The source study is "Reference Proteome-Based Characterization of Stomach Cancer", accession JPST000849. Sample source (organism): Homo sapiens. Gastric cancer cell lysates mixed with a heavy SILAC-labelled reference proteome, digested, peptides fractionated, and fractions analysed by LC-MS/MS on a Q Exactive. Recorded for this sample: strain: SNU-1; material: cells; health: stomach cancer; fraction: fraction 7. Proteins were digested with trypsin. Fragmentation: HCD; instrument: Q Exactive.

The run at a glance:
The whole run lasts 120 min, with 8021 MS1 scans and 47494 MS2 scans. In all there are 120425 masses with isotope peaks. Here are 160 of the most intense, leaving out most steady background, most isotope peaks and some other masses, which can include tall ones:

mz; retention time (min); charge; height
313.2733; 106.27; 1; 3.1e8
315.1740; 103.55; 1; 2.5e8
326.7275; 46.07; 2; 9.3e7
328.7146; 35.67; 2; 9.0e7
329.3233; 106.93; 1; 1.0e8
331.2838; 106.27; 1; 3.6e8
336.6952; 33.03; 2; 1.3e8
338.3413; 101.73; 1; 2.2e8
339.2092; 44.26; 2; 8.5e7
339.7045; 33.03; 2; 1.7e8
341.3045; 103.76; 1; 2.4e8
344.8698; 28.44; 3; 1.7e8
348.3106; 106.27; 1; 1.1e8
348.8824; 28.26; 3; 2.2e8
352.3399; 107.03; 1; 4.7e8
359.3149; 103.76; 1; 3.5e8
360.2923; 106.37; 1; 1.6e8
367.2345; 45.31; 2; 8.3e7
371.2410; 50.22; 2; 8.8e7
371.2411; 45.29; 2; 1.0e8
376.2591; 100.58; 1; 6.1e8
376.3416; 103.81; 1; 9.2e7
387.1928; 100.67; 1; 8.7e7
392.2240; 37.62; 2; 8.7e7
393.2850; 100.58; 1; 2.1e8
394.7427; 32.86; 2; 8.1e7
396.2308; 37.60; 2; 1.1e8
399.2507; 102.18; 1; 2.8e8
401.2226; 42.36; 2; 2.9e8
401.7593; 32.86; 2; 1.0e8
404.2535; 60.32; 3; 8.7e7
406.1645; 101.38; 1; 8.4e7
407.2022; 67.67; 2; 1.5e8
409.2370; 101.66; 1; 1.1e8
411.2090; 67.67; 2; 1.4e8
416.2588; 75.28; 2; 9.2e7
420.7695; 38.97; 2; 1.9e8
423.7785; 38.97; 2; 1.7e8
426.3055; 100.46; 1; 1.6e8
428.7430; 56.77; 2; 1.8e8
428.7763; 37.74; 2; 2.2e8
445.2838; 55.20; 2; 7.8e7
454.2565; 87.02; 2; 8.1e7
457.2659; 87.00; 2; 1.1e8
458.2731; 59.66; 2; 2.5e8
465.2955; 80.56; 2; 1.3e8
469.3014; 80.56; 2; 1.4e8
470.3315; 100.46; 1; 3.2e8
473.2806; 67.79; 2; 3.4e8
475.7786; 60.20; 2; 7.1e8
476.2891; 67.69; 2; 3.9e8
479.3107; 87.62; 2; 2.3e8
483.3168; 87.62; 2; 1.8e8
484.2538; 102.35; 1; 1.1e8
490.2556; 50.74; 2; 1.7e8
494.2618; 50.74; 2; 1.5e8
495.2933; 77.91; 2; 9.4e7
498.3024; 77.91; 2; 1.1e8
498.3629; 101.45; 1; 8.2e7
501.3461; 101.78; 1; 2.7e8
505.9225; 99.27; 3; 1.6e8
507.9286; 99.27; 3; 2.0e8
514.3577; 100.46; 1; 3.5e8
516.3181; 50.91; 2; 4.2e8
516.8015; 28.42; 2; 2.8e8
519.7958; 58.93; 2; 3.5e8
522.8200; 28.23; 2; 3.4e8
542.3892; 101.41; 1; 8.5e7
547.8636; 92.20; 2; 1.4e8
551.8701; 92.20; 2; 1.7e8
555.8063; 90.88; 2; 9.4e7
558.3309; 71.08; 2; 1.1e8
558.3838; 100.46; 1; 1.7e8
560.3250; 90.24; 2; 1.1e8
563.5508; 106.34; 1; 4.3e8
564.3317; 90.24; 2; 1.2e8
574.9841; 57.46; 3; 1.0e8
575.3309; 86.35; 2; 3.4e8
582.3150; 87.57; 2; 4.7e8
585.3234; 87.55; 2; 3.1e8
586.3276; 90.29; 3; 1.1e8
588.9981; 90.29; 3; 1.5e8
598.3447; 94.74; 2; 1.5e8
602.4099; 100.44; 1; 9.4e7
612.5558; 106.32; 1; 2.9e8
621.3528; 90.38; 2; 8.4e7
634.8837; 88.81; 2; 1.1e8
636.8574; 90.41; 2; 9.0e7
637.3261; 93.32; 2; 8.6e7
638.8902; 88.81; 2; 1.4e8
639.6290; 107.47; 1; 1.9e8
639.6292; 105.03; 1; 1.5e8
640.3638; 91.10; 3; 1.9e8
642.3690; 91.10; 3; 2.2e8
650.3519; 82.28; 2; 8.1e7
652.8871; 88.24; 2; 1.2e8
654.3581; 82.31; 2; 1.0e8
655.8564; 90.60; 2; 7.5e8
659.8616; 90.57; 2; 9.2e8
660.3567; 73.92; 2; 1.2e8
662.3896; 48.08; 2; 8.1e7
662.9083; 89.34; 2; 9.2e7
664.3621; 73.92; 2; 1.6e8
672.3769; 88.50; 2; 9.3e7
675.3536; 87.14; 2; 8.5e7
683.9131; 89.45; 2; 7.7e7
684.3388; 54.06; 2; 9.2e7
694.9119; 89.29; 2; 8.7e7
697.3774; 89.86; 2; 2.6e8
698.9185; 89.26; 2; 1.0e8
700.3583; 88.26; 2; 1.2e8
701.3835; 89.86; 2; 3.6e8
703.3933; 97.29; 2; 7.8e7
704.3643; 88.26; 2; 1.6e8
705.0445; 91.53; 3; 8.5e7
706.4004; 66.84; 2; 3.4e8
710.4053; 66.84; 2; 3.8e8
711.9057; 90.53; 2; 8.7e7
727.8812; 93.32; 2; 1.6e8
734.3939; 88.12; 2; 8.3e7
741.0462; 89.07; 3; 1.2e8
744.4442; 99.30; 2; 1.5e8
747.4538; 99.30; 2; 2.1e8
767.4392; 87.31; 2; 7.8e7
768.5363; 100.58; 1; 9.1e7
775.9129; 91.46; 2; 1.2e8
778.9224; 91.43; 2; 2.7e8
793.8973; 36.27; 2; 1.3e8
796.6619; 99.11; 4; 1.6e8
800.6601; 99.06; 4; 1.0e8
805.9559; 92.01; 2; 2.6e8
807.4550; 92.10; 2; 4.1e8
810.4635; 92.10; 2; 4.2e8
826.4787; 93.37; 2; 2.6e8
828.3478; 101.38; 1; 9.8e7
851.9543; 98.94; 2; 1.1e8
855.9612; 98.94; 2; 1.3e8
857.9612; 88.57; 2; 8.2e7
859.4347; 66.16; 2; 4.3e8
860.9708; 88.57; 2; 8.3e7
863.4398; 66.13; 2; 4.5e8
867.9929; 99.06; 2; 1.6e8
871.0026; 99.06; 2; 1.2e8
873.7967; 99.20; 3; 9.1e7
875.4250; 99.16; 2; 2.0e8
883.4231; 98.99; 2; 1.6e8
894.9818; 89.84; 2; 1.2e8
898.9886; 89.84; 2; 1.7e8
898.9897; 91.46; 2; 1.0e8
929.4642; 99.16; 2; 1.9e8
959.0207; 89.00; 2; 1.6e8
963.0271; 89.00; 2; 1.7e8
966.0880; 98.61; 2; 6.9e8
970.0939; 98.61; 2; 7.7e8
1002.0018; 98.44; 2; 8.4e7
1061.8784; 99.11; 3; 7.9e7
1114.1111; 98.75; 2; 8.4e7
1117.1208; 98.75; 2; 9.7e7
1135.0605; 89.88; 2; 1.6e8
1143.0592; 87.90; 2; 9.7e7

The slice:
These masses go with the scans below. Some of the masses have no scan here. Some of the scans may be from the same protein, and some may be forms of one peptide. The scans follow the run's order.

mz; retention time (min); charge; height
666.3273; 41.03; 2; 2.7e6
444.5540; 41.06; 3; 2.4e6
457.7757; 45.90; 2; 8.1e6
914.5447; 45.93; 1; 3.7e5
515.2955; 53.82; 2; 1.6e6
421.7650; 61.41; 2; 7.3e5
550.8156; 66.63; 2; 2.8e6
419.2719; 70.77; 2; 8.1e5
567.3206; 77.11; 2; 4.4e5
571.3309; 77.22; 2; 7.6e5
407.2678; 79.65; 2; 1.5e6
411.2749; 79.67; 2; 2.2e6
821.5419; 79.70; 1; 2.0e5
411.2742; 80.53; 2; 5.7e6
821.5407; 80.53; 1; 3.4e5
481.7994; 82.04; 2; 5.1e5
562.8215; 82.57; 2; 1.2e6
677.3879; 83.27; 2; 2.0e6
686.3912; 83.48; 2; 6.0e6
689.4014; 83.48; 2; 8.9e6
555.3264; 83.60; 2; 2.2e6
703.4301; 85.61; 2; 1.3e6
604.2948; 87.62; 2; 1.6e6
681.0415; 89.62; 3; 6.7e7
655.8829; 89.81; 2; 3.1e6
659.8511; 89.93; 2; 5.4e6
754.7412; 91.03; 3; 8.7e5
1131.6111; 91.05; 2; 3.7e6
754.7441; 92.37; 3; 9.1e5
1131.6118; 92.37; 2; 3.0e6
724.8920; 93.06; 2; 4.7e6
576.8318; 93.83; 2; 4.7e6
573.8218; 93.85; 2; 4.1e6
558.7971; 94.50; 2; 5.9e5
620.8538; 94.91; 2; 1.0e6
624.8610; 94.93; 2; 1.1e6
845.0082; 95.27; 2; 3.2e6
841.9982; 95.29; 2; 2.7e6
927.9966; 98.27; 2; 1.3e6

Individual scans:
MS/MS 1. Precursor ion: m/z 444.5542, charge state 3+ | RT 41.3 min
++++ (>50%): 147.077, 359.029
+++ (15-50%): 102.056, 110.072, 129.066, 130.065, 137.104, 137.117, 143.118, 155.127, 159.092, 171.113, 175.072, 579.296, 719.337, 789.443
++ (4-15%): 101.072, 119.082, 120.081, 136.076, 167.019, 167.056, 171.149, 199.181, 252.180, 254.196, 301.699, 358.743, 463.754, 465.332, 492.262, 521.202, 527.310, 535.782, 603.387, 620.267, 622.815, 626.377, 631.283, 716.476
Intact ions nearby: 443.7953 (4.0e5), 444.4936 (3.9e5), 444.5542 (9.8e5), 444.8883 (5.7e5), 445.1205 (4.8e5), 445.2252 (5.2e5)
Match: SSSSGHYVSWVK(+8) [99%]
Source protein: Ubiquitin carboxyl-terminal hydrolase 14 (USP14, P54578)
Labelled peaks: 110.072 [H immonium], 136.076 [Y immonium], 137.117 [y1-H2O+], 147.077 [a2+], 155.127 [y1+], 159.092 [W immonium], 175.072 [b2+], 254.196 [y2+], 463.754 [y7++], 492.262 [y8++], 527.310 [y4+], 535.782 [y9++], 579.296 [y10++], 622.815 [y11++], 626.377 [y5+], 789.443 [y6+]

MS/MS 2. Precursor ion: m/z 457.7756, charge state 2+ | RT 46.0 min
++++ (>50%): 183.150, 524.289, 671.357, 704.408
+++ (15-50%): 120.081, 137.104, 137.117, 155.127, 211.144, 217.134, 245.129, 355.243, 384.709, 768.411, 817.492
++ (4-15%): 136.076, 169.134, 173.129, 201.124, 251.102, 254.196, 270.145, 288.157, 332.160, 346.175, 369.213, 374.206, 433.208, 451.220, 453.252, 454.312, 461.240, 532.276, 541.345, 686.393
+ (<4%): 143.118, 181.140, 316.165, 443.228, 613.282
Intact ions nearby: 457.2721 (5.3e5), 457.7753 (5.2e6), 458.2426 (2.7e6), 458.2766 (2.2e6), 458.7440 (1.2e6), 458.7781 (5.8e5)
Match: PLYSVTVK(+8) [99%]
Source protein: Ubiquitin carboxyl-terminal hydrolase 14 (USP14, P54578)
Labelled peaks: 136.076 [Y immonium], 137.117 [y1-H2O+], 155.127 [y1+], 173.129 [int. VT-CO], 183.150 [a2+], 201.124 [int. VT], 211.144 [b2+], 251.102 [int. YS], 254.196 [y2+], 270.145 [int. SVT-H2O], 288.157 [int. SVT], 355.243 [y3+], 374.206 [b3+], 443.228 [b4-H2O+], 451.220 [int. YSVT], 454.312 [y4+], 461.240 [b4+], 541.345 [y5+], 686.393 [y6-H2O+], 704.408 [y6+], 817.492 [y7+]

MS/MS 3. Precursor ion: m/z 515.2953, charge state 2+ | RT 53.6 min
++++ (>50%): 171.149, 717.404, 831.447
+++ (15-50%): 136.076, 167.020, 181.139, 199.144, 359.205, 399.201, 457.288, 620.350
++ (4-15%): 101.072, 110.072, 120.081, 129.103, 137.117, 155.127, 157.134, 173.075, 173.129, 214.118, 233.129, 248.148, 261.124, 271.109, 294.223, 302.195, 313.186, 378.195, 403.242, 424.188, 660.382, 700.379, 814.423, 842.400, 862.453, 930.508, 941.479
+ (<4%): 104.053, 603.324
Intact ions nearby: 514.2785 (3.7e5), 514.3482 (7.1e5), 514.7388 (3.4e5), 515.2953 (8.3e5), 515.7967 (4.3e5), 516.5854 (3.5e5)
Match: VVNPYYLR(+6) [99%]
Source protein: 5'-AMP-activated protein kinase catalytic subunit alpha-1 (PRKAA1, Q13131)
Labelled peaks: 136.076 [Y immonium], 171.149 [a2+], 181.139 [y1+], 199.144 [b2+], 214.118 [int. VN], 233.129 [int. PY-CO], 261.124 [int. PY], 294.223 [y2+], 313.186 [b3+], 359.205 [y5++], 424.188 [int. PYY], 457.288 [y3+], 603.324 [y4-NH3+], 620.350 [y4+], 700.379 [y5-NH3+], 717.404 [y5+], 814.423 [y6-NH3+], 831.447 [y6+], 930.508 [y7+]

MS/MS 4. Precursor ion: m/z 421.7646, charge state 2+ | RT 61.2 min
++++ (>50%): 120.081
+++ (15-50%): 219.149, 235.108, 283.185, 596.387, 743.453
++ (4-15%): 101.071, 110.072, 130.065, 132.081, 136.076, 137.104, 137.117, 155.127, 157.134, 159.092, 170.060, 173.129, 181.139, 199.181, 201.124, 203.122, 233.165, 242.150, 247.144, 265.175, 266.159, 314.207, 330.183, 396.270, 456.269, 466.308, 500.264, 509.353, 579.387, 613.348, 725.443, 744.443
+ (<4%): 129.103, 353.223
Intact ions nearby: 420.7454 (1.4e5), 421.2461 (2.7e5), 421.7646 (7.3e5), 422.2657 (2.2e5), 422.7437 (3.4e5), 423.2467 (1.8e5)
Match: VFSLLQK(+8) [99%]
Source protein: HEAT repeat-containing protein 1 (HEATR1, Q9H583)
Labelled peaks: 101.071 [Q immonium], 120.081 [F immonium], 137.117 [y1-H2O+], 155.127 [y1+], 173.129 [int. SL-CO], 201.124 [int. SL], 219.149 [a2+], 235.108 [int. FS], 242.150 [int. LQ], 247.144 [b2+], 265.175 [y2-H2O+], 266.159 [y2-NH3+], 283.185 [y2+], 314.207 [int. SLL], 396.270 [y3+], 509.353 [y4+], 596.387 [y5+], 725.443 [y6-H2O+], 743.453 [y6+]

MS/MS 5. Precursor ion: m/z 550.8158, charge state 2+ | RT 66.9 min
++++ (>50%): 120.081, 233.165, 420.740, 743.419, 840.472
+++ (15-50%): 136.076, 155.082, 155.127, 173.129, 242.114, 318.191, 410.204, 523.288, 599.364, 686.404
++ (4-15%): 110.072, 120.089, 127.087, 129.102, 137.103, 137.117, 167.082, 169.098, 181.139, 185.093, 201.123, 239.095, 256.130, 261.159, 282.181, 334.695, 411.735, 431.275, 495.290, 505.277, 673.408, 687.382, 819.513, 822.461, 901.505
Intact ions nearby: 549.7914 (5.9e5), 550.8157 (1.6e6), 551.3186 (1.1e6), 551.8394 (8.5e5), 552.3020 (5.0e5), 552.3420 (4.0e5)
Match: LFPGSPAIYK(+8) [99%]
Source protein: E3 SUMO-protein ligase RanBP2 (RANBP2, P49792) (or a close relative)
Labelled peaks: 120.081 [F immonium], 127.087 [int. PG-CO], 136.076 [Y immonium], 137.117 [y1-H2O+], 155.082 [int. PG], 155.127 [y1+], 167.082 [int. SP-H2O], 169.098 [int. PA], 185.093 [int. SP], 233.165 [a2+], 242.114 [int. PGS], 256.130 [int. SPA], 261.159 [b2+], 282.181 [int. PAI], 318.191 [y2+], 334.695 [y6-H2O++], 410.204 [int. PGSPA], 411.735 [y8-H2O++], 420.740 [y8++], 431.275 [y3+], 523.288 [int. PGSPAI], 599.364 [y5+], 686.404 [y6+], 743.419 [y7+], 822.461 [y8-H2O+], 840.472 [y8+]

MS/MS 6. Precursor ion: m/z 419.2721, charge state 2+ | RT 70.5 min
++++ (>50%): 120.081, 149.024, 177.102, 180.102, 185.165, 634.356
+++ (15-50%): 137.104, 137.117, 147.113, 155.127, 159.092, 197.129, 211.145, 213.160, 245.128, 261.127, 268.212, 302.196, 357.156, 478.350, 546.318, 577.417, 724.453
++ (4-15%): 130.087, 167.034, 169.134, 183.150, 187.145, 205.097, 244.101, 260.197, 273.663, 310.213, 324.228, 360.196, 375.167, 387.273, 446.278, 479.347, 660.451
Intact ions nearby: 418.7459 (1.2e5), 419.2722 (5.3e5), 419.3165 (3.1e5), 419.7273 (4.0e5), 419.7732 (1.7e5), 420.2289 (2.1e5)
Match: LM(ox)VPLLK(+8) [99%]
Source protein: Importin-5 (IPO5, O00410) (or a close relative)
Labelled peaks: 137.117 [y1-H2O+], 155.127 [y1+], 197.129 [b2-CH4SO+], 261.127 [b2+], 268.212 [y2+], 360.196 [b3+], 387.273 [prec-CH4SO++], 478.350 [y4+], 577.417 [y5+], 660.451 [y6-CH4SO+], 724.453 [y6+]

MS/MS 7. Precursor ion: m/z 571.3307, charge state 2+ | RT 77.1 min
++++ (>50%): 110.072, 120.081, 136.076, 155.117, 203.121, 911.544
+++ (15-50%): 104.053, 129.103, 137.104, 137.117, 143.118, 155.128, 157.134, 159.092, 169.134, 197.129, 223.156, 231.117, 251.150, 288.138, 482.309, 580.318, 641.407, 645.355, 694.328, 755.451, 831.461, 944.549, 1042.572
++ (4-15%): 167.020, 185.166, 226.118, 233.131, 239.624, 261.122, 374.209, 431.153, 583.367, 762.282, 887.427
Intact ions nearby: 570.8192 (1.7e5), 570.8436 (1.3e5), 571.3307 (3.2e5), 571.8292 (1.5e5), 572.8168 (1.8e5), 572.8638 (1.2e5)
Match: VMGVNPYILK(+8) [99%]
Source protein: Ubiquinol-cytochrome c reductase complex assembly factor 1 (UQCC1, Q9NVA1)
Labelled peaks: 104.053 [M immonium], 136.076 [Y immonium], 137.117 [y1-H2O+], 155.128 [y1+], 203.121 [a2+], 231.117 [b2+], 288.138 [b3+], 374.209 [int. PYI], 641.407 [y5+], 755.451 [y6+], 911.544 [y8+], 1042.572 [y9+]

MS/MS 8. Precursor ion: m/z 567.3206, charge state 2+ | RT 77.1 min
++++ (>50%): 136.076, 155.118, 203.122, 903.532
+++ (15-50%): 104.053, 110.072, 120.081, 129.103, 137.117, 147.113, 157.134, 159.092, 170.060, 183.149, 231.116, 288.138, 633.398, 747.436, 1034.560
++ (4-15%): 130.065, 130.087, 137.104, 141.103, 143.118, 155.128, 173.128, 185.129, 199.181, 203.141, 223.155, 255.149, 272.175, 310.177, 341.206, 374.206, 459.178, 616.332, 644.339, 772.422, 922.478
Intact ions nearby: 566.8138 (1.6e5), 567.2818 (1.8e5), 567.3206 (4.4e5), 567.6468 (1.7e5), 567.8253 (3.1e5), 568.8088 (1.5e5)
Relative to scan 7, the neutral mass is about 8.02 Da lighter. Recurring here: that scan's b2+ and b3+. Moved by the same mass: scan 7's y1+ to 147.113, y5+ to 633.398, y6+ to 747.436, y8+ to 903.532, y9+ to 1034.560.
Match: VMGVNPYILK [90%]
Source protein: Ubiquinol-cytochrome c reductase complex assembly factor 1 (UQCC1, Q9NVA1)
Labelled peaks: 104.053 [M immonium], 129.103 [y1-H2O+], 130.087 [y1-NH3+], 136.076 [Y immonium], 147.113 [y1+], 203.122 [a2+], 231.116 [b2+], 288.138 [b3+], 374.206 [int. PYI], 633.398 [y5+], 747.436 [y6+], 903.532 [y8+], 1034.560 [y9+]

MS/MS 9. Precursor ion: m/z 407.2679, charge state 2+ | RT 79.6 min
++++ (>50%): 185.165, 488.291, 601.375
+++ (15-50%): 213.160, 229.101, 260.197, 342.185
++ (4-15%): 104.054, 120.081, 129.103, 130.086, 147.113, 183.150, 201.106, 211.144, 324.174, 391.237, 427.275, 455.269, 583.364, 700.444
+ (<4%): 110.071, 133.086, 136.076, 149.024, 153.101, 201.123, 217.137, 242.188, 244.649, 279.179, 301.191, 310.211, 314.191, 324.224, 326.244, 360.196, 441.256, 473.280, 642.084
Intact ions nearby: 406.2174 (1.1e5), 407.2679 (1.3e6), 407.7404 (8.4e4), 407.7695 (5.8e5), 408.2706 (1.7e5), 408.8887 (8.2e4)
Match: LVLPMIK [99%]
Source protein: Importin-5 (IPO5, O00410)
Labelled peaks: 104.054 [M immonium], 129.103 [y1-H2O+], 130.086 [y1-NH3+], 147.113 [y1+], 183.150 [int. LP-CO], 185.165 [a2+], 201.106 [int. PM-CO], 211.144 [int. LP], 213.160 [b2+], 229.101 [int. PM], 242.188 [y2-H2O+], 244.649 [y4++], 260.197 [y2+], 301.191 [y5++], 310.211 [int. VLP], 326.244 [b3+], 342.185 [int. LPM], 391.237 [y3+], 441.256 [int. VLPM], 455.269 [int. LPMI], 488.291 [y4+], 601.375 [y5+], 700.444 [y6+]

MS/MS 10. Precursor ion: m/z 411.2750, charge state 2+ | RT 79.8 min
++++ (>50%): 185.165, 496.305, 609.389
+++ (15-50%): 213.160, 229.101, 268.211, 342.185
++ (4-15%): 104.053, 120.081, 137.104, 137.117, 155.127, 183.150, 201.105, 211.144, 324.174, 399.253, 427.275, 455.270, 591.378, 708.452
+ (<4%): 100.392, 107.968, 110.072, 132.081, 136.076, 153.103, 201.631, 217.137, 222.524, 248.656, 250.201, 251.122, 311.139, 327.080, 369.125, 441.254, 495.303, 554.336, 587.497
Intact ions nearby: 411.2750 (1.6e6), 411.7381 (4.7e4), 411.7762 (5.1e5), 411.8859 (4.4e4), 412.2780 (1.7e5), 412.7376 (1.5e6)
Relative to scan 9, the neutral mass is about 8.01 Da heavier. The peaks in common include that scan's b2+. Shifted by that mass, divided by the ion's charge: scan 9's y1+ to 155.127, y2+ to 268.211, y3+ to 399.253, y4+ to 496.305, y4++ to 248.656.
Match: LVLPMIK(+8) [99%]
Source protein: Importin-5 (IPO5, O00410)
Labelled peaks: 104.053 [M immonium], 137.117 [y1-H2O+], 155.127 [y1+], 183.150 [int. LP-CO], 185.165 [a2+], 201.105 [int. PM-CO], 211.144 [int. LP], 213.160 [b2+], 229.101 [int. PM], 248.656 [y4++], 250.201 [y2-H2O+], 268.211 [y2+], 342.185 [int. LPM], 399.253 [y3+], 441.254 [int. VLPM], 455.270 [int. LPMI], 496.305 [y4+], 554.336 [b5+], 609.389 [y5+], 708.452 [y6+]

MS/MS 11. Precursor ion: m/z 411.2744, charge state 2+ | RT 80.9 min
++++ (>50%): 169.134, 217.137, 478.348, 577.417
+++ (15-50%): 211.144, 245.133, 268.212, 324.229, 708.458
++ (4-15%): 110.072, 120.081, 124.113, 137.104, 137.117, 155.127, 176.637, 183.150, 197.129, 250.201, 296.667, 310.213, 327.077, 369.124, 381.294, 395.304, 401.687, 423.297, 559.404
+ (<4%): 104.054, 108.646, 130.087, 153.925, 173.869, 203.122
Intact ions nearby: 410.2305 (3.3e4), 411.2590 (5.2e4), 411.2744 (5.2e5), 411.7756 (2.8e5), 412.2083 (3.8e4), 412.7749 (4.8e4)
Compared with scan 6, the neutral mass is about 16.00 Da lighter. Recurring here: that scan's y1+, y2+, y4+ and y5+. Moved by the same mass: scan 6's b2+ to 245.133, y6+ to 708.458.
Match: LMVPLLK(+8) [99%]
Source protein: Importin-5 (IPO5, O00410) (or a close relative)
Labelled peaks: 104.054 [M immonium], 137.117 [y1-H2O+], 155.127 [y1+], 169.134 [int. VP-CO], 183.150 [int. PL-CO], 197.129 [int. VP], 211.144 [int. PL], 217.137 [a2+], 245.133 [b2+], 250.201 [y2-H2O+], 268.212 [y2+], 310.213 [int. VPL], 324.229 [int. PLL], 381.294 [y3+], 423.297 [int. VPLL], 478.348 [y4+], 577.417 [y5+], 708.458 [y6+]

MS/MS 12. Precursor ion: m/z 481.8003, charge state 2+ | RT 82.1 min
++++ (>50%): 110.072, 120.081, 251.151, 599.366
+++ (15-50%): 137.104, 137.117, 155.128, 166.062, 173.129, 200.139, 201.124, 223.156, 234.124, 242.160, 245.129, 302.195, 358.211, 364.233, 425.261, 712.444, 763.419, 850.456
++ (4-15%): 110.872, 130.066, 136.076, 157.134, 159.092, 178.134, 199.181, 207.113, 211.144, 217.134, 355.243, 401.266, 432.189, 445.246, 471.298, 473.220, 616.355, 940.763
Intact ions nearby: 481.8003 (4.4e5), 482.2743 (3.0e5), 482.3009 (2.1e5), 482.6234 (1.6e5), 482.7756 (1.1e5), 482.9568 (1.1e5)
Match: IHIPFISK(+8) [99%]
Source protein: COP9 signalosome complex subunit 2 (COPS2, P61201)
Labelled peaks: 110.072 [H immonium], 120.081 [F immonium], 137.117 [y1-H2O+], 155.128 [y1+], 173.129 [int. IS-CO], 201.124 [int. IS], 211.144 [int. IP], 217.134 [int. PF-CO], 223.156 [a2+], 242.160 [y2+], 245.129 [int. PF], 251.151 [b2+], 355.243 [y3+], 358.211 [int. IPF], 364.233 [b3+], 425.261 [y7++], 445.246 [int. PFIS], 471.298 [int. IPFI], 599.366 [y5+], 712.444 [y6+]

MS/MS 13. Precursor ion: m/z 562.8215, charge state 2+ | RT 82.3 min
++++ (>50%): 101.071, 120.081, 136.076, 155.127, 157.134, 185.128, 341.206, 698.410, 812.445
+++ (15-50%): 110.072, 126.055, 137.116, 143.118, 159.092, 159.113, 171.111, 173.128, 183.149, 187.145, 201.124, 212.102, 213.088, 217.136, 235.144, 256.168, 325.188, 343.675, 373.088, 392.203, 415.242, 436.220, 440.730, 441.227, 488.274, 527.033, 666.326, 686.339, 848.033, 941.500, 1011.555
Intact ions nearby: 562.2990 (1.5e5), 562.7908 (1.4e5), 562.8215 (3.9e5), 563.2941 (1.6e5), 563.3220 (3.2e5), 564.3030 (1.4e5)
Match: LAQNPLFWK(+8) [99%]
Source protein: Protein Hikeshi (HIKESHI, Q53FT3)
Labelled peaks: 101.071 [Q immonium], 120.081 [F immonium], 137.116 [y1-H2O+], 155.127 [y1+], 157.134 [a2+], 159.092 [W immonium], 185.128 [b2+], 212.102 [int. NP], 325.188 [int. NPL], 341.206 [y2+], 488.274 [y3+], 698.410 [y5+], 1011.555 [y8+]

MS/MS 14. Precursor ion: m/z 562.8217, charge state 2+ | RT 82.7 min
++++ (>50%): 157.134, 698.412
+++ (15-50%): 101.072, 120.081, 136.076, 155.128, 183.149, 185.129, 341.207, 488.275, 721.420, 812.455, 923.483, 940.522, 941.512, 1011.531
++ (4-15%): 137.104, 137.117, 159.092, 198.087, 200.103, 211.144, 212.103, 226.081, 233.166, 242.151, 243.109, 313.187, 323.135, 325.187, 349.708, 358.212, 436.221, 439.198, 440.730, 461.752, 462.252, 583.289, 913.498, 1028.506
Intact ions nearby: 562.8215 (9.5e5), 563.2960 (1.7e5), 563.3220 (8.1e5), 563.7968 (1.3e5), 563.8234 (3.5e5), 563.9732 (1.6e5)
Same precursor as scan 13 and at about the same time. Recurring here: that scan's b2+, y1+, y2+, y3+ and y5+.
Match: LAQNPLFWK(+8) [99%]
Source protein: Protein Hikeshi (HIKESHI, Q53FT3)
Labelled peaks: 101.072 [Q immonium], 120.081 [F immonium], 137.117 [y1-H2O+], 155.128 [y1+], 157.134 [a2+], 159.092 [W immonium], 183.149 [int. PL-CO], 185.129 [b2+], 200.103 [int. AQ], 211.144 [int. PL], 212.103 [int. NP], 243.109 [int. QN], 313.187 [b3+], 325.187 [int. NPL], 341.207 [y2+], 349.708 [y5++], 358.212 [int. PLF], 462.252 [y7-NH3++], 488.275 [y3+], 698.412 [y5+], 812.455 [y6+], 923.483 [y7-NH3+], 940.522 [y7+]

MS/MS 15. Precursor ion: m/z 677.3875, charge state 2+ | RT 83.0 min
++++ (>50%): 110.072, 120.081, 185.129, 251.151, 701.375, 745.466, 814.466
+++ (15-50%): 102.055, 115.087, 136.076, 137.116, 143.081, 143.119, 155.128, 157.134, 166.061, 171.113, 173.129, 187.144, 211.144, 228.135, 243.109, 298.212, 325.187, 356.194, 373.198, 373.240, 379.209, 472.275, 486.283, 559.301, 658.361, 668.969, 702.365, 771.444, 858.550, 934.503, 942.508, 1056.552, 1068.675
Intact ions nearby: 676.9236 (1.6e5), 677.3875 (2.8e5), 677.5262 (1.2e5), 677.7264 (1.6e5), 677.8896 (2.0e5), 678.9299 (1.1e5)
Match: LALNQISQISMK(+8) [99%]
Source protein: Ribosome-recycling factor, mitochondrial (MRRF, Q96E11)
Labelled peaks: 137.116 [y1-H2O+], 155.128 [y1+], 157.134 [a2+], 185.129 [b2+], 298.212 [b3+], 356.194 [int. LNQ], 373.198 [y3+], 486.283 [y4+], 701.375 [y6+], 814.466 [y7+], 942.508 [y8+], 1056.552 [y9+]

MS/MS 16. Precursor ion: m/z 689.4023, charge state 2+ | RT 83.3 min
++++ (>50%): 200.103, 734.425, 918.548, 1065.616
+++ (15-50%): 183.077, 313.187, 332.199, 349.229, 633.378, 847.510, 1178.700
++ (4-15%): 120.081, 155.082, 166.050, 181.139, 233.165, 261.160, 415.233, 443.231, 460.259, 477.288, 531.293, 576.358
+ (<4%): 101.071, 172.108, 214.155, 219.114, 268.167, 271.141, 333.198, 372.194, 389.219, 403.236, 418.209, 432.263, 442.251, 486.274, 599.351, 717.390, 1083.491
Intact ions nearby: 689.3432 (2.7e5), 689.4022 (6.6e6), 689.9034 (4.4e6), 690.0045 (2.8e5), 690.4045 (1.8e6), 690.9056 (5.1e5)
Match: AQLFALTGVQPAR(+6) [99%]
Source protein: Ubiquitin carboxyl-terminal hydrolase 14 (USP14, P54578)
Labelled peaks: 101.071 [Q immonium], 120.081 [F immonium], 172.108 [a2+], 181.139 [y1+], 183.077 [b2-NH3+], 200.103 [b2+], 219.114 [int. FA], 233.165 [int. LF-CO], 261.160 [int. LF], 313.187 [b3+], 332.199 [y3-NH3+], 349.229 [y3+], 389.219 [int. QLF], 432.263 [a4+], 443.231 [b4-NH3+], 460.259 [b4+], 477.288 [y4+], 531.293 [b5+], 576.358 [y5+], 633.378 [y6+], 734.425 [y7+], 847.510 [y8+], 918.548 [y9+], 1065.616 [y10+], 1178.700 [y11+]

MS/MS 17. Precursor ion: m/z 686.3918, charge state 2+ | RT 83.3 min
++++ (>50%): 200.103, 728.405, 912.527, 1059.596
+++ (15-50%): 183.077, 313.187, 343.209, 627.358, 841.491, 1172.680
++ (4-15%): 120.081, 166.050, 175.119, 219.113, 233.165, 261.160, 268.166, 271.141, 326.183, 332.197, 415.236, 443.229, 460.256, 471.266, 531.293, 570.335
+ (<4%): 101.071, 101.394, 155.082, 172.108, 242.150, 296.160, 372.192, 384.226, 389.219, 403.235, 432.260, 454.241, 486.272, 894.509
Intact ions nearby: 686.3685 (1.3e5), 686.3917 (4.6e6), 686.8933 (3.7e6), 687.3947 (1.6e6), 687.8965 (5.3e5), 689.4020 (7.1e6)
Against scan 16, the neutral mass is about 6.02 Da lighter. The peaks in common include that scan's b2+, b3+, b4+ and b5+. Shifted by that mass: scan 16's y1+ to 175.119, y3+ to 343.209, y4+ to 471.266, y5+ to 570.335, y6+ to 627.358.
Match: AQLFALTGVQPAR [99%]
Source protein: Ubiquitin carboxyl-terminal hydrolase 14 (USP14, P54578)
Labelled peaks: 101.071 [Q immonium], 120.081 [F immonium], 172.108 [a2+], 175.119 [y1+], 183.077 [b2-NH3+], 200.103 [b2+], 219.113 [int. FA], 233.165 [int. LF-CO], 242.150 [int. QL], 261.160 [int. LF], 296.160 [b3-NH3+], 313.187 [b3+], 326.183 [y3-NH3+], 332.197 [int. LFA], 343.209 [y3+], 389.219 [int. QLF], 432.260 [a4+], 443.229 [b4-NH3+], 454.241 [y4-NH3+], 460.256 [b4+], 471.266 [y4+], 531.293 [b5+], 570.335 [y5+], 627.358 [y6+], 728.405 [y7+], 841.491 [y8+], 894.509 [y9-H2O+], 912.527 [y9+], 1059.596 [y10+], 1172.680 [y11+]

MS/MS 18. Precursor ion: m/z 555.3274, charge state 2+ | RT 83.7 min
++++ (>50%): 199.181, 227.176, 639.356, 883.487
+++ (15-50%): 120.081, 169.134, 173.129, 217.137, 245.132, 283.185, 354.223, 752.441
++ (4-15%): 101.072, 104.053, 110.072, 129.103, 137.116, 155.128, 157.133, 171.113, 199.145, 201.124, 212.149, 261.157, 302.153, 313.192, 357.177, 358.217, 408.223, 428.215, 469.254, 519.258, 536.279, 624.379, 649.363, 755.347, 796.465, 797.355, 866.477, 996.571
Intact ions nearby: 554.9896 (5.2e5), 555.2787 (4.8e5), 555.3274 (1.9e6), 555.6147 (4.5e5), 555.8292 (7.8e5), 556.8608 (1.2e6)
Match: ILMLGLDAAGK(+8) [99%]
Source protein: ADP-ribosylation factor 6 (ARF6, P62330)
Labelled peaks: 104.053 [M immonium], 137.116 [y1-H2O+], 155.128 [y1+], 171.113 [int. LG], 199.181 [a2+], 212.149 [y2+], 217.137 [int. LM-CO], 227.176 [b2+], 245.132 [int. LM], 283.185 [y3+], 302.153 [int. MLG], 354.223 [y4+], 357.177 [int. GLDA], 358.217 [b3+], 469.254 [y5+], 639.356 [y7+], 752.441 [y8+], 883.487 [y9+], 996.571 [y10+]

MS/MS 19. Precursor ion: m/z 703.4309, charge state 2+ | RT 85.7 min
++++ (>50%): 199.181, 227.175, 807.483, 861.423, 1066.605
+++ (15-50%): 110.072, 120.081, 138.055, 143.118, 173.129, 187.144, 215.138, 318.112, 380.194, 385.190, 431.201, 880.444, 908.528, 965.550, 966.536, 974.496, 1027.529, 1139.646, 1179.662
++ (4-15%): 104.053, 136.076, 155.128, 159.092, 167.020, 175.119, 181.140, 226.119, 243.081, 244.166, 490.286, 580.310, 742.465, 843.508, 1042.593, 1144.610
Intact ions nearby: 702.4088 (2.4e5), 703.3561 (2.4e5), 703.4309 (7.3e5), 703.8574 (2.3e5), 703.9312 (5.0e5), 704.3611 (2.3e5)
Match: LLITGTPLQNSLK(+8) [99%]
Source protein: Chromodomain-helicase-DNA-binding protein 1 (CHD1, O14646) (or a close relative)
Labelled peaks: 155.128 [y1+], 199.181 [a2+], 227.175 [b2+], 807.483 [y7+], 908.528 [y8+], 965.550 [y9+], 1066.605 [y10+]

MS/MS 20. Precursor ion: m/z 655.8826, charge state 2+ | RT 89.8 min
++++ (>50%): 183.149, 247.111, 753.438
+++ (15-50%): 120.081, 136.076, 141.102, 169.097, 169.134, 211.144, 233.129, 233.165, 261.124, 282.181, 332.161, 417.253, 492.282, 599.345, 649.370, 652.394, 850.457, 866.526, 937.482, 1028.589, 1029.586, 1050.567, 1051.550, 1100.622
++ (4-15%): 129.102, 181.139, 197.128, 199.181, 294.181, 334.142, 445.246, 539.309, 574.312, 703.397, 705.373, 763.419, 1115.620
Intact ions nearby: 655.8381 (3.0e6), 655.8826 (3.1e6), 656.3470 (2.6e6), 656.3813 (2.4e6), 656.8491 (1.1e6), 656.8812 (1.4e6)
Match: LPAYLTIQMVR(+6) [99%]
Source protein: Ubiquitin carboxyl-terminal hydrolase 14 (USP14, P54578)
Labelled peaks: 136.076 [Y immonium], 181.139 [y1+], 183.149 [a2+], 211.144 [b2+], 282.181 [b3+], 332.161 [int. PAY], 417.253 [a4+], 445.246 [b4+], 539.309 [y4+], 599.345 [y10++], 652.394 [y5+], 753.438 [y6+], 866.526 [y7+], 1029.586 [y8+], 1100.622 [y9+]

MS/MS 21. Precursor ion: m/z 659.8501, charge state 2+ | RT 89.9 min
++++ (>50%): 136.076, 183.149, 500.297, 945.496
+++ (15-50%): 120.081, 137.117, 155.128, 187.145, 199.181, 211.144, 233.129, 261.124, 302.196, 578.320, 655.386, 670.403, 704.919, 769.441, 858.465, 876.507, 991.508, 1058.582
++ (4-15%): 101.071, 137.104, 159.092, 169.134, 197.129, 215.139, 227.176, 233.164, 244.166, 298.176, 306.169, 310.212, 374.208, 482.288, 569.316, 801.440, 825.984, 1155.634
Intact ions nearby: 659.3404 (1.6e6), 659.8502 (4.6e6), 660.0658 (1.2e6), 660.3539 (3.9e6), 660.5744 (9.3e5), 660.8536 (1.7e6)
Match: YPLSGMGLPTFK(+8) [99%]
Source protein: Alkyldihydroxyacetonephosphate synthase, peroxisomal (AGPS, O00116)
Labelled peaks: 120.081 [F immonium], 136.076 [Y immonium], 137.117 [y1-H2O+], 155.128 [y1+], 183.149 [int. PL-CO], 211.144 [int. PL], 233.129 [a2+], 261.124 [b2+], 298.176 [int. PLS], 302.196 [y2+], 374.208 [b3+], 482.288 [y4-H2O+], 500.297 [y4+], 569.316 [y11-H2O++], 578.320 [y11++], 670.403 [y6+], 801.440 [y7+], 858.465 [y8+], 945.496 [y9+], 1058.582 [y10+], 1155.634 [y11+]

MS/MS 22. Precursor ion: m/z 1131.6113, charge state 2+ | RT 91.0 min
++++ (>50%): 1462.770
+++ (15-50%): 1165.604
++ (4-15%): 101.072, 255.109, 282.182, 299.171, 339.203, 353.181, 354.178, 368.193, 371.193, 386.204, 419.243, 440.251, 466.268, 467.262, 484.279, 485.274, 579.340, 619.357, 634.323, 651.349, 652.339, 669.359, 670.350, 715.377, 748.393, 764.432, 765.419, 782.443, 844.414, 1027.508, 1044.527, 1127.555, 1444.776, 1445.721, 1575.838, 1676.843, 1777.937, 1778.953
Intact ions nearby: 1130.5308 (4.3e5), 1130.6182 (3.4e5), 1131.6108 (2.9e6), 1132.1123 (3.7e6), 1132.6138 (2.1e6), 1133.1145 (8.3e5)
Match: LGQSVTTIPTVGFNVETVTYK(+8) [90%]
Source protein: ADP-ribosylation factor 6 (ARF6, P62330)
Labelled peaks: 101.072 [Q immonium], 299.171 [b3+], 368.193 [b4-H2O+], 386.204 [b4+], 419.243 [y3+], 467.262 [b5-H2O+], 485.274 [b5+], 619.357 [y5+], 669.359 [b7-H2O+], 670.350 [b7-NH3+], 748.393 [y6+], 782.443 [b8-H2O+], 1165.604 [y10+], 1444.776 [y13-H2O+], 1445.721 [y13-NH3+], 1462.770 [y13+], 1575.838 [y14+], 1777.937 [y16+], 1778.953 [y16+ 13C]

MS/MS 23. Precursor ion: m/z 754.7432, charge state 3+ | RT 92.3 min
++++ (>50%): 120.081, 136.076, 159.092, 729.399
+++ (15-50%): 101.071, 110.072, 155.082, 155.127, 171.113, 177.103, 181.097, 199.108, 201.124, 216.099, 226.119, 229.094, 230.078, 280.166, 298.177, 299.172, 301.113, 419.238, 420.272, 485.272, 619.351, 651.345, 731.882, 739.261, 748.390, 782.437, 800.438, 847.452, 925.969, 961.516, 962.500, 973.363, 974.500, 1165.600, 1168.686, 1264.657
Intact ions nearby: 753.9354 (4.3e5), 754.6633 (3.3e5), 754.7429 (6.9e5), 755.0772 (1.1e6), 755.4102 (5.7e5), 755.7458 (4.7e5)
The same neutral mass as scan 22, in a different charge state. Shared peaks include that scan's b3+, b5+, y3+, y5+, y6+ and y10+.
Match: LGQSVTTIPTVGFNVETVTYK(+8) [99%]
Source protein: ADP-ribosylation factor 6 (ARF6, P62330)
Labelled peaks: 101.071 [Q immonium], 120.081 [F immonium], 136.076 [Y immonium], 155.127 [y1+], 171.113 [b2+], 181.097 [int. PT-H2O], 199.108 [int. PT], 201.124 [int. VT], 216.099 [int. QS], 280.166 [int. PTV-H2O], 298.177 [int. PTV], 299.172 [b3+], 419.238 [y3+], 485.272 [b5+], 619.351 [y5+], 731.882 [y13++], 748.390 [y6+], 782.437 [b8-H2O+], 800.438 [b8+], 847.452 [y7+], 961.516 [y8+], 1165.600 [y10+], 1264.657 [y11+]

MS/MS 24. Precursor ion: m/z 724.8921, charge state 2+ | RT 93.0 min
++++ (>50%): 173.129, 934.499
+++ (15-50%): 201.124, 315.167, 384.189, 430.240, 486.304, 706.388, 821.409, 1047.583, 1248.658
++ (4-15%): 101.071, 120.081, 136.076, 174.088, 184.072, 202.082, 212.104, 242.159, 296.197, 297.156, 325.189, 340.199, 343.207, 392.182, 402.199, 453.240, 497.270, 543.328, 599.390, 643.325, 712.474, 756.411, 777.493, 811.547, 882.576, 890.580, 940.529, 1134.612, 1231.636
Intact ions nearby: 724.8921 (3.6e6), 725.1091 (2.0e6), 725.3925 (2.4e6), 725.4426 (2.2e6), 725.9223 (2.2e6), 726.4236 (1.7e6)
Match: SINSILDYISTSK(+8) [99%]
Source protein: COP9 signalosome complex subunit 2 (COPS2, P61201)
Labelled peaks: 136.076 [Y immonium], 173.129 [a2+], 174.088 [int. NS-CO], 184.072 [int. NS-H2O], 201.124 [b2+], 202.082 [int. NS], 242.159 [y2+], 297.156 [b3-H2O+], 315.167 [b3+], 343.207 [y3+], 384.189 [b4-H2O+], 392.182 [int. LDY], 402.199 [b4+], 430.240 [y4+], 497.270 [b5-H2O+], 543.328 [y5+], 706.388 [y6+], 821.409 [y7+], 934.499 [y8+], 1047.583 [y9+], 1134.612 [y10+], 1231.636 [y11-NH3+], 1248.658 [y11+]

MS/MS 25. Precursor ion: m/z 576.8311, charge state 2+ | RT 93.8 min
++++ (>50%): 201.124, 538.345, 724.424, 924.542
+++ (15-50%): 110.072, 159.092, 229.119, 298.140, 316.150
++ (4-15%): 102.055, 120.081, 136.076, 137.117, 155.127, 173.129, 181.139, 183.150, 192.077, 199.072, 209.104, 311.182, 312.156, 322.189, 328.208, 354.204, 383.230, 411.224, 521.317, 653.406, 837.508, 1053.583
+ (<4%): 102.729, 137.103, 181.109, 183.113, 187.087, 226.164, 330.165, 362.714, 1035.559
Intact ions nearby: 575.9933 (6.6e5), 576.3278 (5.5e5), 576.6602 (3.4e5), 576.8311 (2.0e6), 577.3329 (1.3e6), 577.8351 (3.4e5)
Match: VESLWPIFR(+6) [99%]
Source protein: Protein BUD31 homolog (BUD31, P41223)
Labelled peaks: 102.055 [E immonium], 120.081 [F immonium], 159.092 [W immonium], 181.139 [y1+], 201.124 [a2+], 229.119 [b2+], 298.140 [b3-H2O+], 311.182 [y2-NH3+], 312.156 [int. ESL-H2O], 316.150 [b3+], 328.208 [y2+], 330.165 [int. ESL], 354.204 [y5-NH3++], 362.714 [y5++], 411.224 [b4-H2O+], 521.317 [y4-NH3+], 538.345 [y4+], 724.424 [y5+], 837.508 [y6+], 924.542 [y7+], 1053.583 [y8+]

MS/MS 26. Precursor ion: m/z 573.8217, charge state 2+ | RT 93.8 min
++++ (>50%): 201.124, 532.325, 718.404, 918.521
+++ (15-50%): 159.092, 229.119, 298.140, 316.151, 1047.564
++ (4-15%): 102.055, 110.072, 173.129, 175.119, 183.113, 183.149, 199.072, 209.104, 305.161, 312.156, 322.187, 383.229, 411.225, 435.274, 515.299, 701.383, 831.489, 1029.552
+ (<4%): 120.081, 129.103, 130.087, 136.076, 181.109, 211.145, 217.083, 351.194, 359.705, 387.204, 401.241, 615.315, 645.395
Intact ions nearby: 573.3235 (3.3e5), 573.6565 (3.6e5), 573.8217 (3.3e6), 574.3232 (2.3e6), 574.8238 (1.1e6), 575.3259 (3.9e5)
Against scan 25, this peptide measures about 6.02 Da lighter. Shared peaks include that scan's b2+ and b3+. Shifted by that mass, divided by the ion's charge: that scan's y1+ to 175.119, y2+ to 322.187, y4+ to 532.325, y5+ to 718.404, y5++ to 359.705.
Match: VESLWPIFR [99%]
Source protein: Protein BUD31 homolog (BUD31, P41223)
Labelled peaks: 102.055 [E immonium], 120.081 [F immonium], 159.092 [W immonium], 175.119 [y1+], 183.149 [int. PI-CO], 199.072 [int. ES-H2O], 201.124 [a2+], 211.145 [int. PI], 217.083 [int. ES], 229.119 [b2+], 298.140 [b3-H2O+], 305.161 [y2-NH3+], 316.151 [b3+], 322.187 [y2+], 351.194 [y5-NH3++], 359.705 [y5++], 387.204 [int. SLW], 411.225 [b4-H2O+], 435.274 [y3+], 515.299 [y4-NH3+], 532.325 [y4+], 615.315 [b5+], 701.383 [y5-NH3+], 718.404 [y5+], 831.489 [y6+], 918.521 [y7+], 1029.552 [y8-H2O+], 1047.564 [y8+]

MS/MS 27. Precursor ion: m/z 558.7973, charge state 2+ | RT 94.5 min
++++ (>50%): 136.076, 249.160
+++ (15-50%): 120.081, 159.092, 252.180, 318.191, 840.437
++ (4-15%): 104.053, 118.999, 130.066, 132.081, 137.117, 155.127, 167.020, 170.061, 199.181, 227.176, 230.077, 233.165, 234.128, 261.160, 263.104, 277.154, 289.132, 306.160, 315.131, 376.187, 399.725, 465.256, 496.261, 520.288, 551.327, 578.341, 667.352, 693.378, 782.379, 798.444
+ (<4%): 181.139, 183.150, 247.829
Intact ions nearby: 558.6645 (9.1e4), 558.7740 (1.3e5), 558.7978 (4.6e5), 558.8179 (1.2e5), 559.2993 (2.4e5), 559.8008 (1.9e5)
Match: YIFDLFYK(+8) [99%]
Source protein: Protein BUD31 homolog (BUD31, P41223)
Labelled peaks: 120.081 [F immonium], 136.076 [Y immonium], 137.117 [y1-H2O+], 155.127 [y1+], 233.165 [int. IF-CO], 249.160 [a2+], 261.160 [int. IF], 263.104 [int. FD], 277.154 [b2+], 318.191 [y2+], 376.187 [int. IFD], 465.256 [y3+], 578.341 [y4+], 693.378 [y5+], 840.437 [y6+]

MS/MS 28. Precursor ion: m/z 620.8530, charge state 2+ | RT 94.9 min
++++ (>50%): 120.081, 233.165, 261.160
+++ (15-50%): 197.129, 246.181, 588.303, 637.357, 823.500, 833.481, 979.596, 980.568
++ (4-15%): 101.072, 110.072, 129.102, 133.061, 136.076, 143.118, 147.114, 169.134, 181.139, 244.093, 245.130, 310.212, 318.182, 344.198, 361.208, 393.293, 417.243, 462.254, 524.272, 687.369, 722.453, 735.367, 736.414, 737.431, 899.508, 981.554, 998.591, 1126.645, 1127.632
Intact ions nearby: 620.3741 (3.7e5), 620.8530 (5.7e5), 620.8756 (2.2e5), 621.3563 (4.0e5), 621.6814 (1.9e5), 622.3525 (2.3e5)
Match: LFFPVIYDVK [99%]
Source protein: CCR4-NOT transcription complex subunit 7 (CNOT7, Q9UIV1)
Labelled peaks: 120.081 [F immonium], 129.102 [y1-H2O+], 136.076 [Y immonium], 147.114 [y1+], 169.134 [int. PV-CO], 197.129 [int. PV], 233.165 [a2+], 245.130 [int. FP], 246.181 [y2+], 261.160 [b2+], 310.212 [int. PVI], 344.198 [int. FPV], 361.208 [y3+], 417.243 [y7++], 524.272 [y4+], 588.303 [int. PVIYD], 637.357 [y5+], 687.369 [int. PVIYDV], 833.481 [y7+]

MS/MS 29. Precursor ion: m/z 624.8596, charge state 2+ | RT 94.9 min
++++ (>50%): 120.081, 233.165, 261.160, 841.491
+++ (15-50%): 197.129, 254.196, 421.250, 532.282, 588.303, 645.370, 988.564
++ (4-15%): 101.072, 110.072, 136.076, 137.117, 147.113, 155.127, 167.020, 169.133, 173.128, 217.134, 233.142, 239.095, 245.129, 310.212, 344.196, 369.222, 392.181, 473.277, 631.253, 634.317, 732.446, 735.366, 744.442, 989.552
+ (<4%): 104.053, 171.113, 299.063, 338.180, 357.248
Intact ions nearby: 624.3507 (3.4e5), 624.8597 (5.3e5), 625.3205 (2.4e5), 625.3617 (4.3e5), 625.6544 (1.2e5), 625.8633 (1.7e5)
Against scan 28, the neutral mass is about 8.01 Da heavier. Shared peaks include that scan's b2+. Shifted by that mass: that scan's y1+ to 155.127, y2+ to 254.196, y3+ to 369.222, y4+ to 532.282, y5+ to 645.370.
Match: LFFPVIYDVK(+8) [99%]
Source protein: CCR4-NOT transcription complex subunit 7 (CNOT7, Q9UIV1)
Labelled peaks: 120.081 [F immonium], 136.076 [Y immonium], 137.117 [y1-H2O+], 155.127 [y1+], 169.133 [int. PV-CO], 197.129 [int. PV], 217.134 [int. FP-CO], 233.165 [a2+], 245.129 [int. FP], 254.196 [y2+], 261.160 [b2+], 310.212 [int. PVI], 344.196 [int. FPV], 369.222 [y3+], 392.181 [int. IYD], 421.250 [y7++], 473.277 [int. PVIY], 532.282 [y4+], 588.303 [int. PVIYD], 645.370 [y5+], 744.442 [y6+], 841.491 [y7+], 988.564 [y8+]

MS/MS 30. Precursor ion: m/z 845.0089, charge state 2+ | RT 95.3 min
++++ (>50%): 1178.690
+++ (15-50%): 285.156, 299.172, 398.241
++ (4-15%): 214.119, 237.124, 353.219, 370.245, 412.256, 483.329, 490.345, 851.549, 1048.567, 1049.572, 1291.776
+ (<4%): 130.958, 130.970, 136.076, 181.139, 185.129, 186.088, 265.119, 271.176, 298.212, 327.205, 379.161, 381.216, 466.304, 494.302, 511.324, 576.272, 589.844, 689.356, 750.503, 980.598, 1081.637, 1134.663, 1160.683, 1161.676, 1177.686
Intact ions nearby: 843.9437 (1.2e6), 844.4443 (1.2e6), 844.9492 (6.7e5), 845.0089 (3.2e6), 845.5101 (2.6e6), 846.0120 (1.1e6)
Match: VNALLPTETFIPVIR(+6) [99%]
Source protein: HEAT repeat-containing protein 1 (HEATR1, Q9H583)
Labelled peaks: 181.139 [y1+], 185.129 [int. AL], 186.088 [int. NA], 214.119 [b2+], 285.156 [b3+], 298.212 [int. ALL], 299.172 [int. NAL], 370.245 [a4+], 381.216 [b4-NH3+], 398.241 [b4+], 412.256 [int. NALL], 483.329 [a5+], 490.345 [y4+], 494.302 [b5-NH3+], 511.324 [b5+], 576.272 [int. PTETF], 589.844 [y10++], 689.356 [int. PTETFI], 750.503 [y6+], 851.549 [y7+], 980.598 [y8+], 1081.637 [y9+], 1160.683 [y10-H2O+], 1161.676 [y10-H2O+ 13C], 1178.690 [y10+], 1291.776 [y11+]

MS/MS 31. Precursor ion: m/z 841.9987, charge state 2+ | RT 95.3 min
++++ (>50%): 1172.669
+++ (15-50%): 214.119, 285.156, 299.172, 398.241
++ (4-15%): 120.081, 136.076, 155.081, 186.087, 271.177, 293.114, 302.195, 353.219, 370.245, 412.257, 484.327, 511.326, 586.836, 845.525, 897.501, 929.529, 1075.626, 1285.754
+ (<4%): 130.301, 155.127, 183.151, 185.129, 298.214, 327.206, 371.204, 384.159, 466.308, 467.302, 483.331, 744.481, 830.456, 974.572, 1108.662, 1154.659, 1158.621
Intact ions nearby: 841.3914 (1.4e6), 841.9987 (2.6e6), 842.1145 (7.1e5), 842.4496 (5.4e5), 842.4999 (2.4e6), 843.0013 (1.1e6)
Relative to scan 30, this peptide measures about 6.02 Da lighter. Recurring here: that scan's b2+, b3+, b4+ and b5+. Shifted by that mass: that scan's y4+ to 484.327, y6+ to 744.481, y7+ to 845.525, y8+ to 974.572, y9+ to 1075.626.
Match: VNALLPTETFIPVIR [99%]
Source protein: HEAT repeat-containing protein 1 (HEATR1, Q9H583)
Labelled peaks: 120.081 [F immonium], 185.129 [int. AL], 186.087 [int. NA], 214.119 [b2+], 271.177 [y2-NH3+], 285.156 [b3+], 298.214 [int. ALL], 299.172 [int. NAL], 370.245 [y3-NH3+], 398.241 [b4+], 412.257 [int. NALL], 467.302 [y4-NH3+], 483.331 [a5+], 484.327 [y4+], 511.326 [b5+], 586.836 [y10++], 744.481 [y6+], 845.525 [y7+], 974.572 [y8+], 1075.626 [y9+], 1154.659 [y10-H2O+], 1172.669 [y10+], 1285.754 [y11+]

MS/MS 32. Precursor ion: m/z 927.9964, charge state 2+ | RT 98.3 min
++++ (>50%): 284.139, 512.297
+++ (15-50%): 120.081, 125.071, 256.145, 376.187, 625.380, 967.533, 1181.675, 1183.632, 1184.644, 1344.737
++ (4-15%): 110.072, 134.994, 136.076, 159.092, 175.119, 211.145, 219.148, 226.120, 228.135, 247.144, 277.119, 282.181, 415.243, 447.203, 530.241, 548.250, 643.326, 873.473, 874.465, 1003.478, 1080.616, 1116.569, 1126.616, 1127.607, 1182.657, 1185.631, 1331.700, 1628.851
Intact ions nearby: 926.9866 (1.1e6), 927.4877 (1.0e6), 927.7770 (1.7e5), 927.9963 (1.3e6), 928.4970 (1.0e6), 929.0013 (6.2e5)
Match: GAVPWYTINLDLPPYK(+8) [99%]
Source protein: Acid ceramidase (ASAH1, Q13510)
Labelled peaks: 136.076 [Y immonium], 159.092 [W immonium], 228.135 [b3+], 415.243 [y3+], 447.203 [int. PWY], 512.297 [y4+], 548.250 [int. PWYT], 625.380 [y5+], 967.533 [y8+], 1080.616 [y9+], 1181.675 [y10+], 1344.737 [y11+]

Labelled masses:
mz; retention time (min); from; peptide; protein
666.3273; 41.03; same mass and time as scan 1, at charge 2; SSSSGHYVSWVK(+8); USP14
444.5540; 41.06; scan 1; SSSSGHYVSWVK(+8); USP14
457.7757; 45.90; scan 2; PLYSVTVK(+8); USP14
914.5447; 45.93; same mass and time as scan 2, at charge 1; PLYSVTVK(+8); USP14
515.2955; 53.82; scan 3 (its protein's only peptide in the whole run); VVNPYYLR(+6); PRKAA1 (rests on one peptide)
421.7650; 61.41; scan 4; VFSLLQK(+8); HEATR1
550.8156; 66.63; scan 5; LFPGSPAIYK(+8); RANBP2 (or a close relative)
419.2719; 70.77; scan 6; LM(ox)VPLLK(+8); IPO5 (or a close relative)
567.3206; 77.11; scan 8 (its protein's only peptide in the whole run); VMGVNPYILK; UQCC1 (rests on one peptide)
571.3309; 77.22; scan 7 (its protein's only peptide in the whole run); VMGVNPYILK(+8); UQCC1 (rests on one peptide)
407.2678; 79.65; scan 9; LVLPMIK; IPO5
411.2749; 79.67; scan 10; LVLPMIK(+8); IPO5
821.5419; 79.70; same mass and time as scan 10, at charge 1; LVLPMIK(+8); IPO5
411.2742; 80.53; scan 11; LMVPLLK(+8); IPO5 (or a close relative)
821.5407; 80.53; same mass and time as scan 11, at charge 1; LMVPLLK(+8); IPO5 (or a close relative)
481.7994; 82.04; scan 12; IHIPFISK(+8); COPS2
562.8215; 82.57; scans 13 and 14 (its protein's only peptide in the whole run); LAQNPLFWK(+8); HIKESHI (rests on one peptide)
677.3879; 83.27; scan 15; LALNQISQISMK(+8); MRRF
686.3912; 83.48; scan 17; AQLFALTGVQPAR; USP14
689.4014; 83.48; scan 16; AQLFALTGVQPAR(+6); USP14
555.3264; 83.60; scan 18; ILMLGLDAAGK(+8); ARF6
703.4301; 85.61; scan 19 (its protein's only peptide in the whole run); LLITGTPLQNSLK(+8); CHD1 (or a close relative) (rests on one peptide)
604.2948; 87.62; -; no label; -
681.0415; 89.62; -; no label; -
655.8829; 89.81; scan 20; LPAYLTIQMVR(+6); USP14
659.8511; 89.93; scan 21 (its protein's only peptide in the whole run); YPLSGMGLPTFK(+8); AGPS (rests on one peptide)
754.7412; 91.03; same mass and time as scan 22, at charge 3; LGQSVTTIPTVGFNVETVTYK(+8); ARF6
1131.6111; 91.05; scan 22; LGQSVTTIPTVGFNVETVTYK(+8); ARF6
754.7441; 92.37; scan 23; LGQSVTTIPTVGFNVETVTYK(+8); ARF6
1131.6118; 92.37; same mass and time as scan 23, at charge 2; LGQSVTTIPTVGFNVETVTYK(+8); ARF6
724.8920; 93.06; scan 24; SINSILDYISTSK(+8); COPS2
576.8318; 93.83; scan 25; VESLWPIFR(+6); BUD31
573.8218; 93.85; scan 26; VESLWPIFR; BUD31
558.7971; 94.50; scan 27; YIFDLFYK(+8); BUD31
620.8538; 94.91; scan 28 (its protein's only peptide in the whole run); LFFPVIYDVK; CNOT7 (rests on one peptide)
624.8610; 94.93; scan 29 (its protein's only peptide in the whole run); LFFPVIYDVK(+8); CNOT7 (rests on one peptide)
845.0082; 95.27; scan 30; VNALLPTETFIPVIR(+6); HEATR1
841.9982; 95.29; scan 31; VNALLPTETFIPVIR; HEATR1
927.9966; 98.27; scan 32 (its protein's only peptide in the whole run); GAVPWYTINLDLPPYK(+8); ASAH1 (rests on one peptide)

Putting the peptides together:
- Scans 1, 2, 16, 17 and 20: 4 peptides of Ubiquitin carboxyl-terminal hydrolase 14 (USP14, P54578). These scans cover residues 2-9, 31-43, 320-330 and 430-441 of its 494 residues.
- Scans 4, 30 and 31: 2 peptides of HEAT repeat-containing protein 1 (HEATR1, Q9H583). These scans cover residues 729-735 and 1591-1605 of its 2144 residues.
- Scans 6, 9, 10 and 11: 2 peptides of Importin-5 (IPO5, O00410). These scans cover residues 354-360 and 706-712 of its 1097 residues. 1 of the peptides could also come from a close relative.
- Scans 12 and 24: 2 peptides of COP9 signalosome complex subunit 2 (COPS2, P61201). These scans cover residues 111-123 and 369-376 of its 443 residues.
- Scans 18, 22 and 23: 2 peptides of ADP-ribosylation factor 6 (ARF6, P62330). These scans cover residues 16-26 and 35-55 of its 175 residues.
- Scans 25, 26 and 27: 2 peptides of Protein BUD31 homolog (BUD31, P41223). These scans cover residues 43-51 and 59-66 of its 144 residues.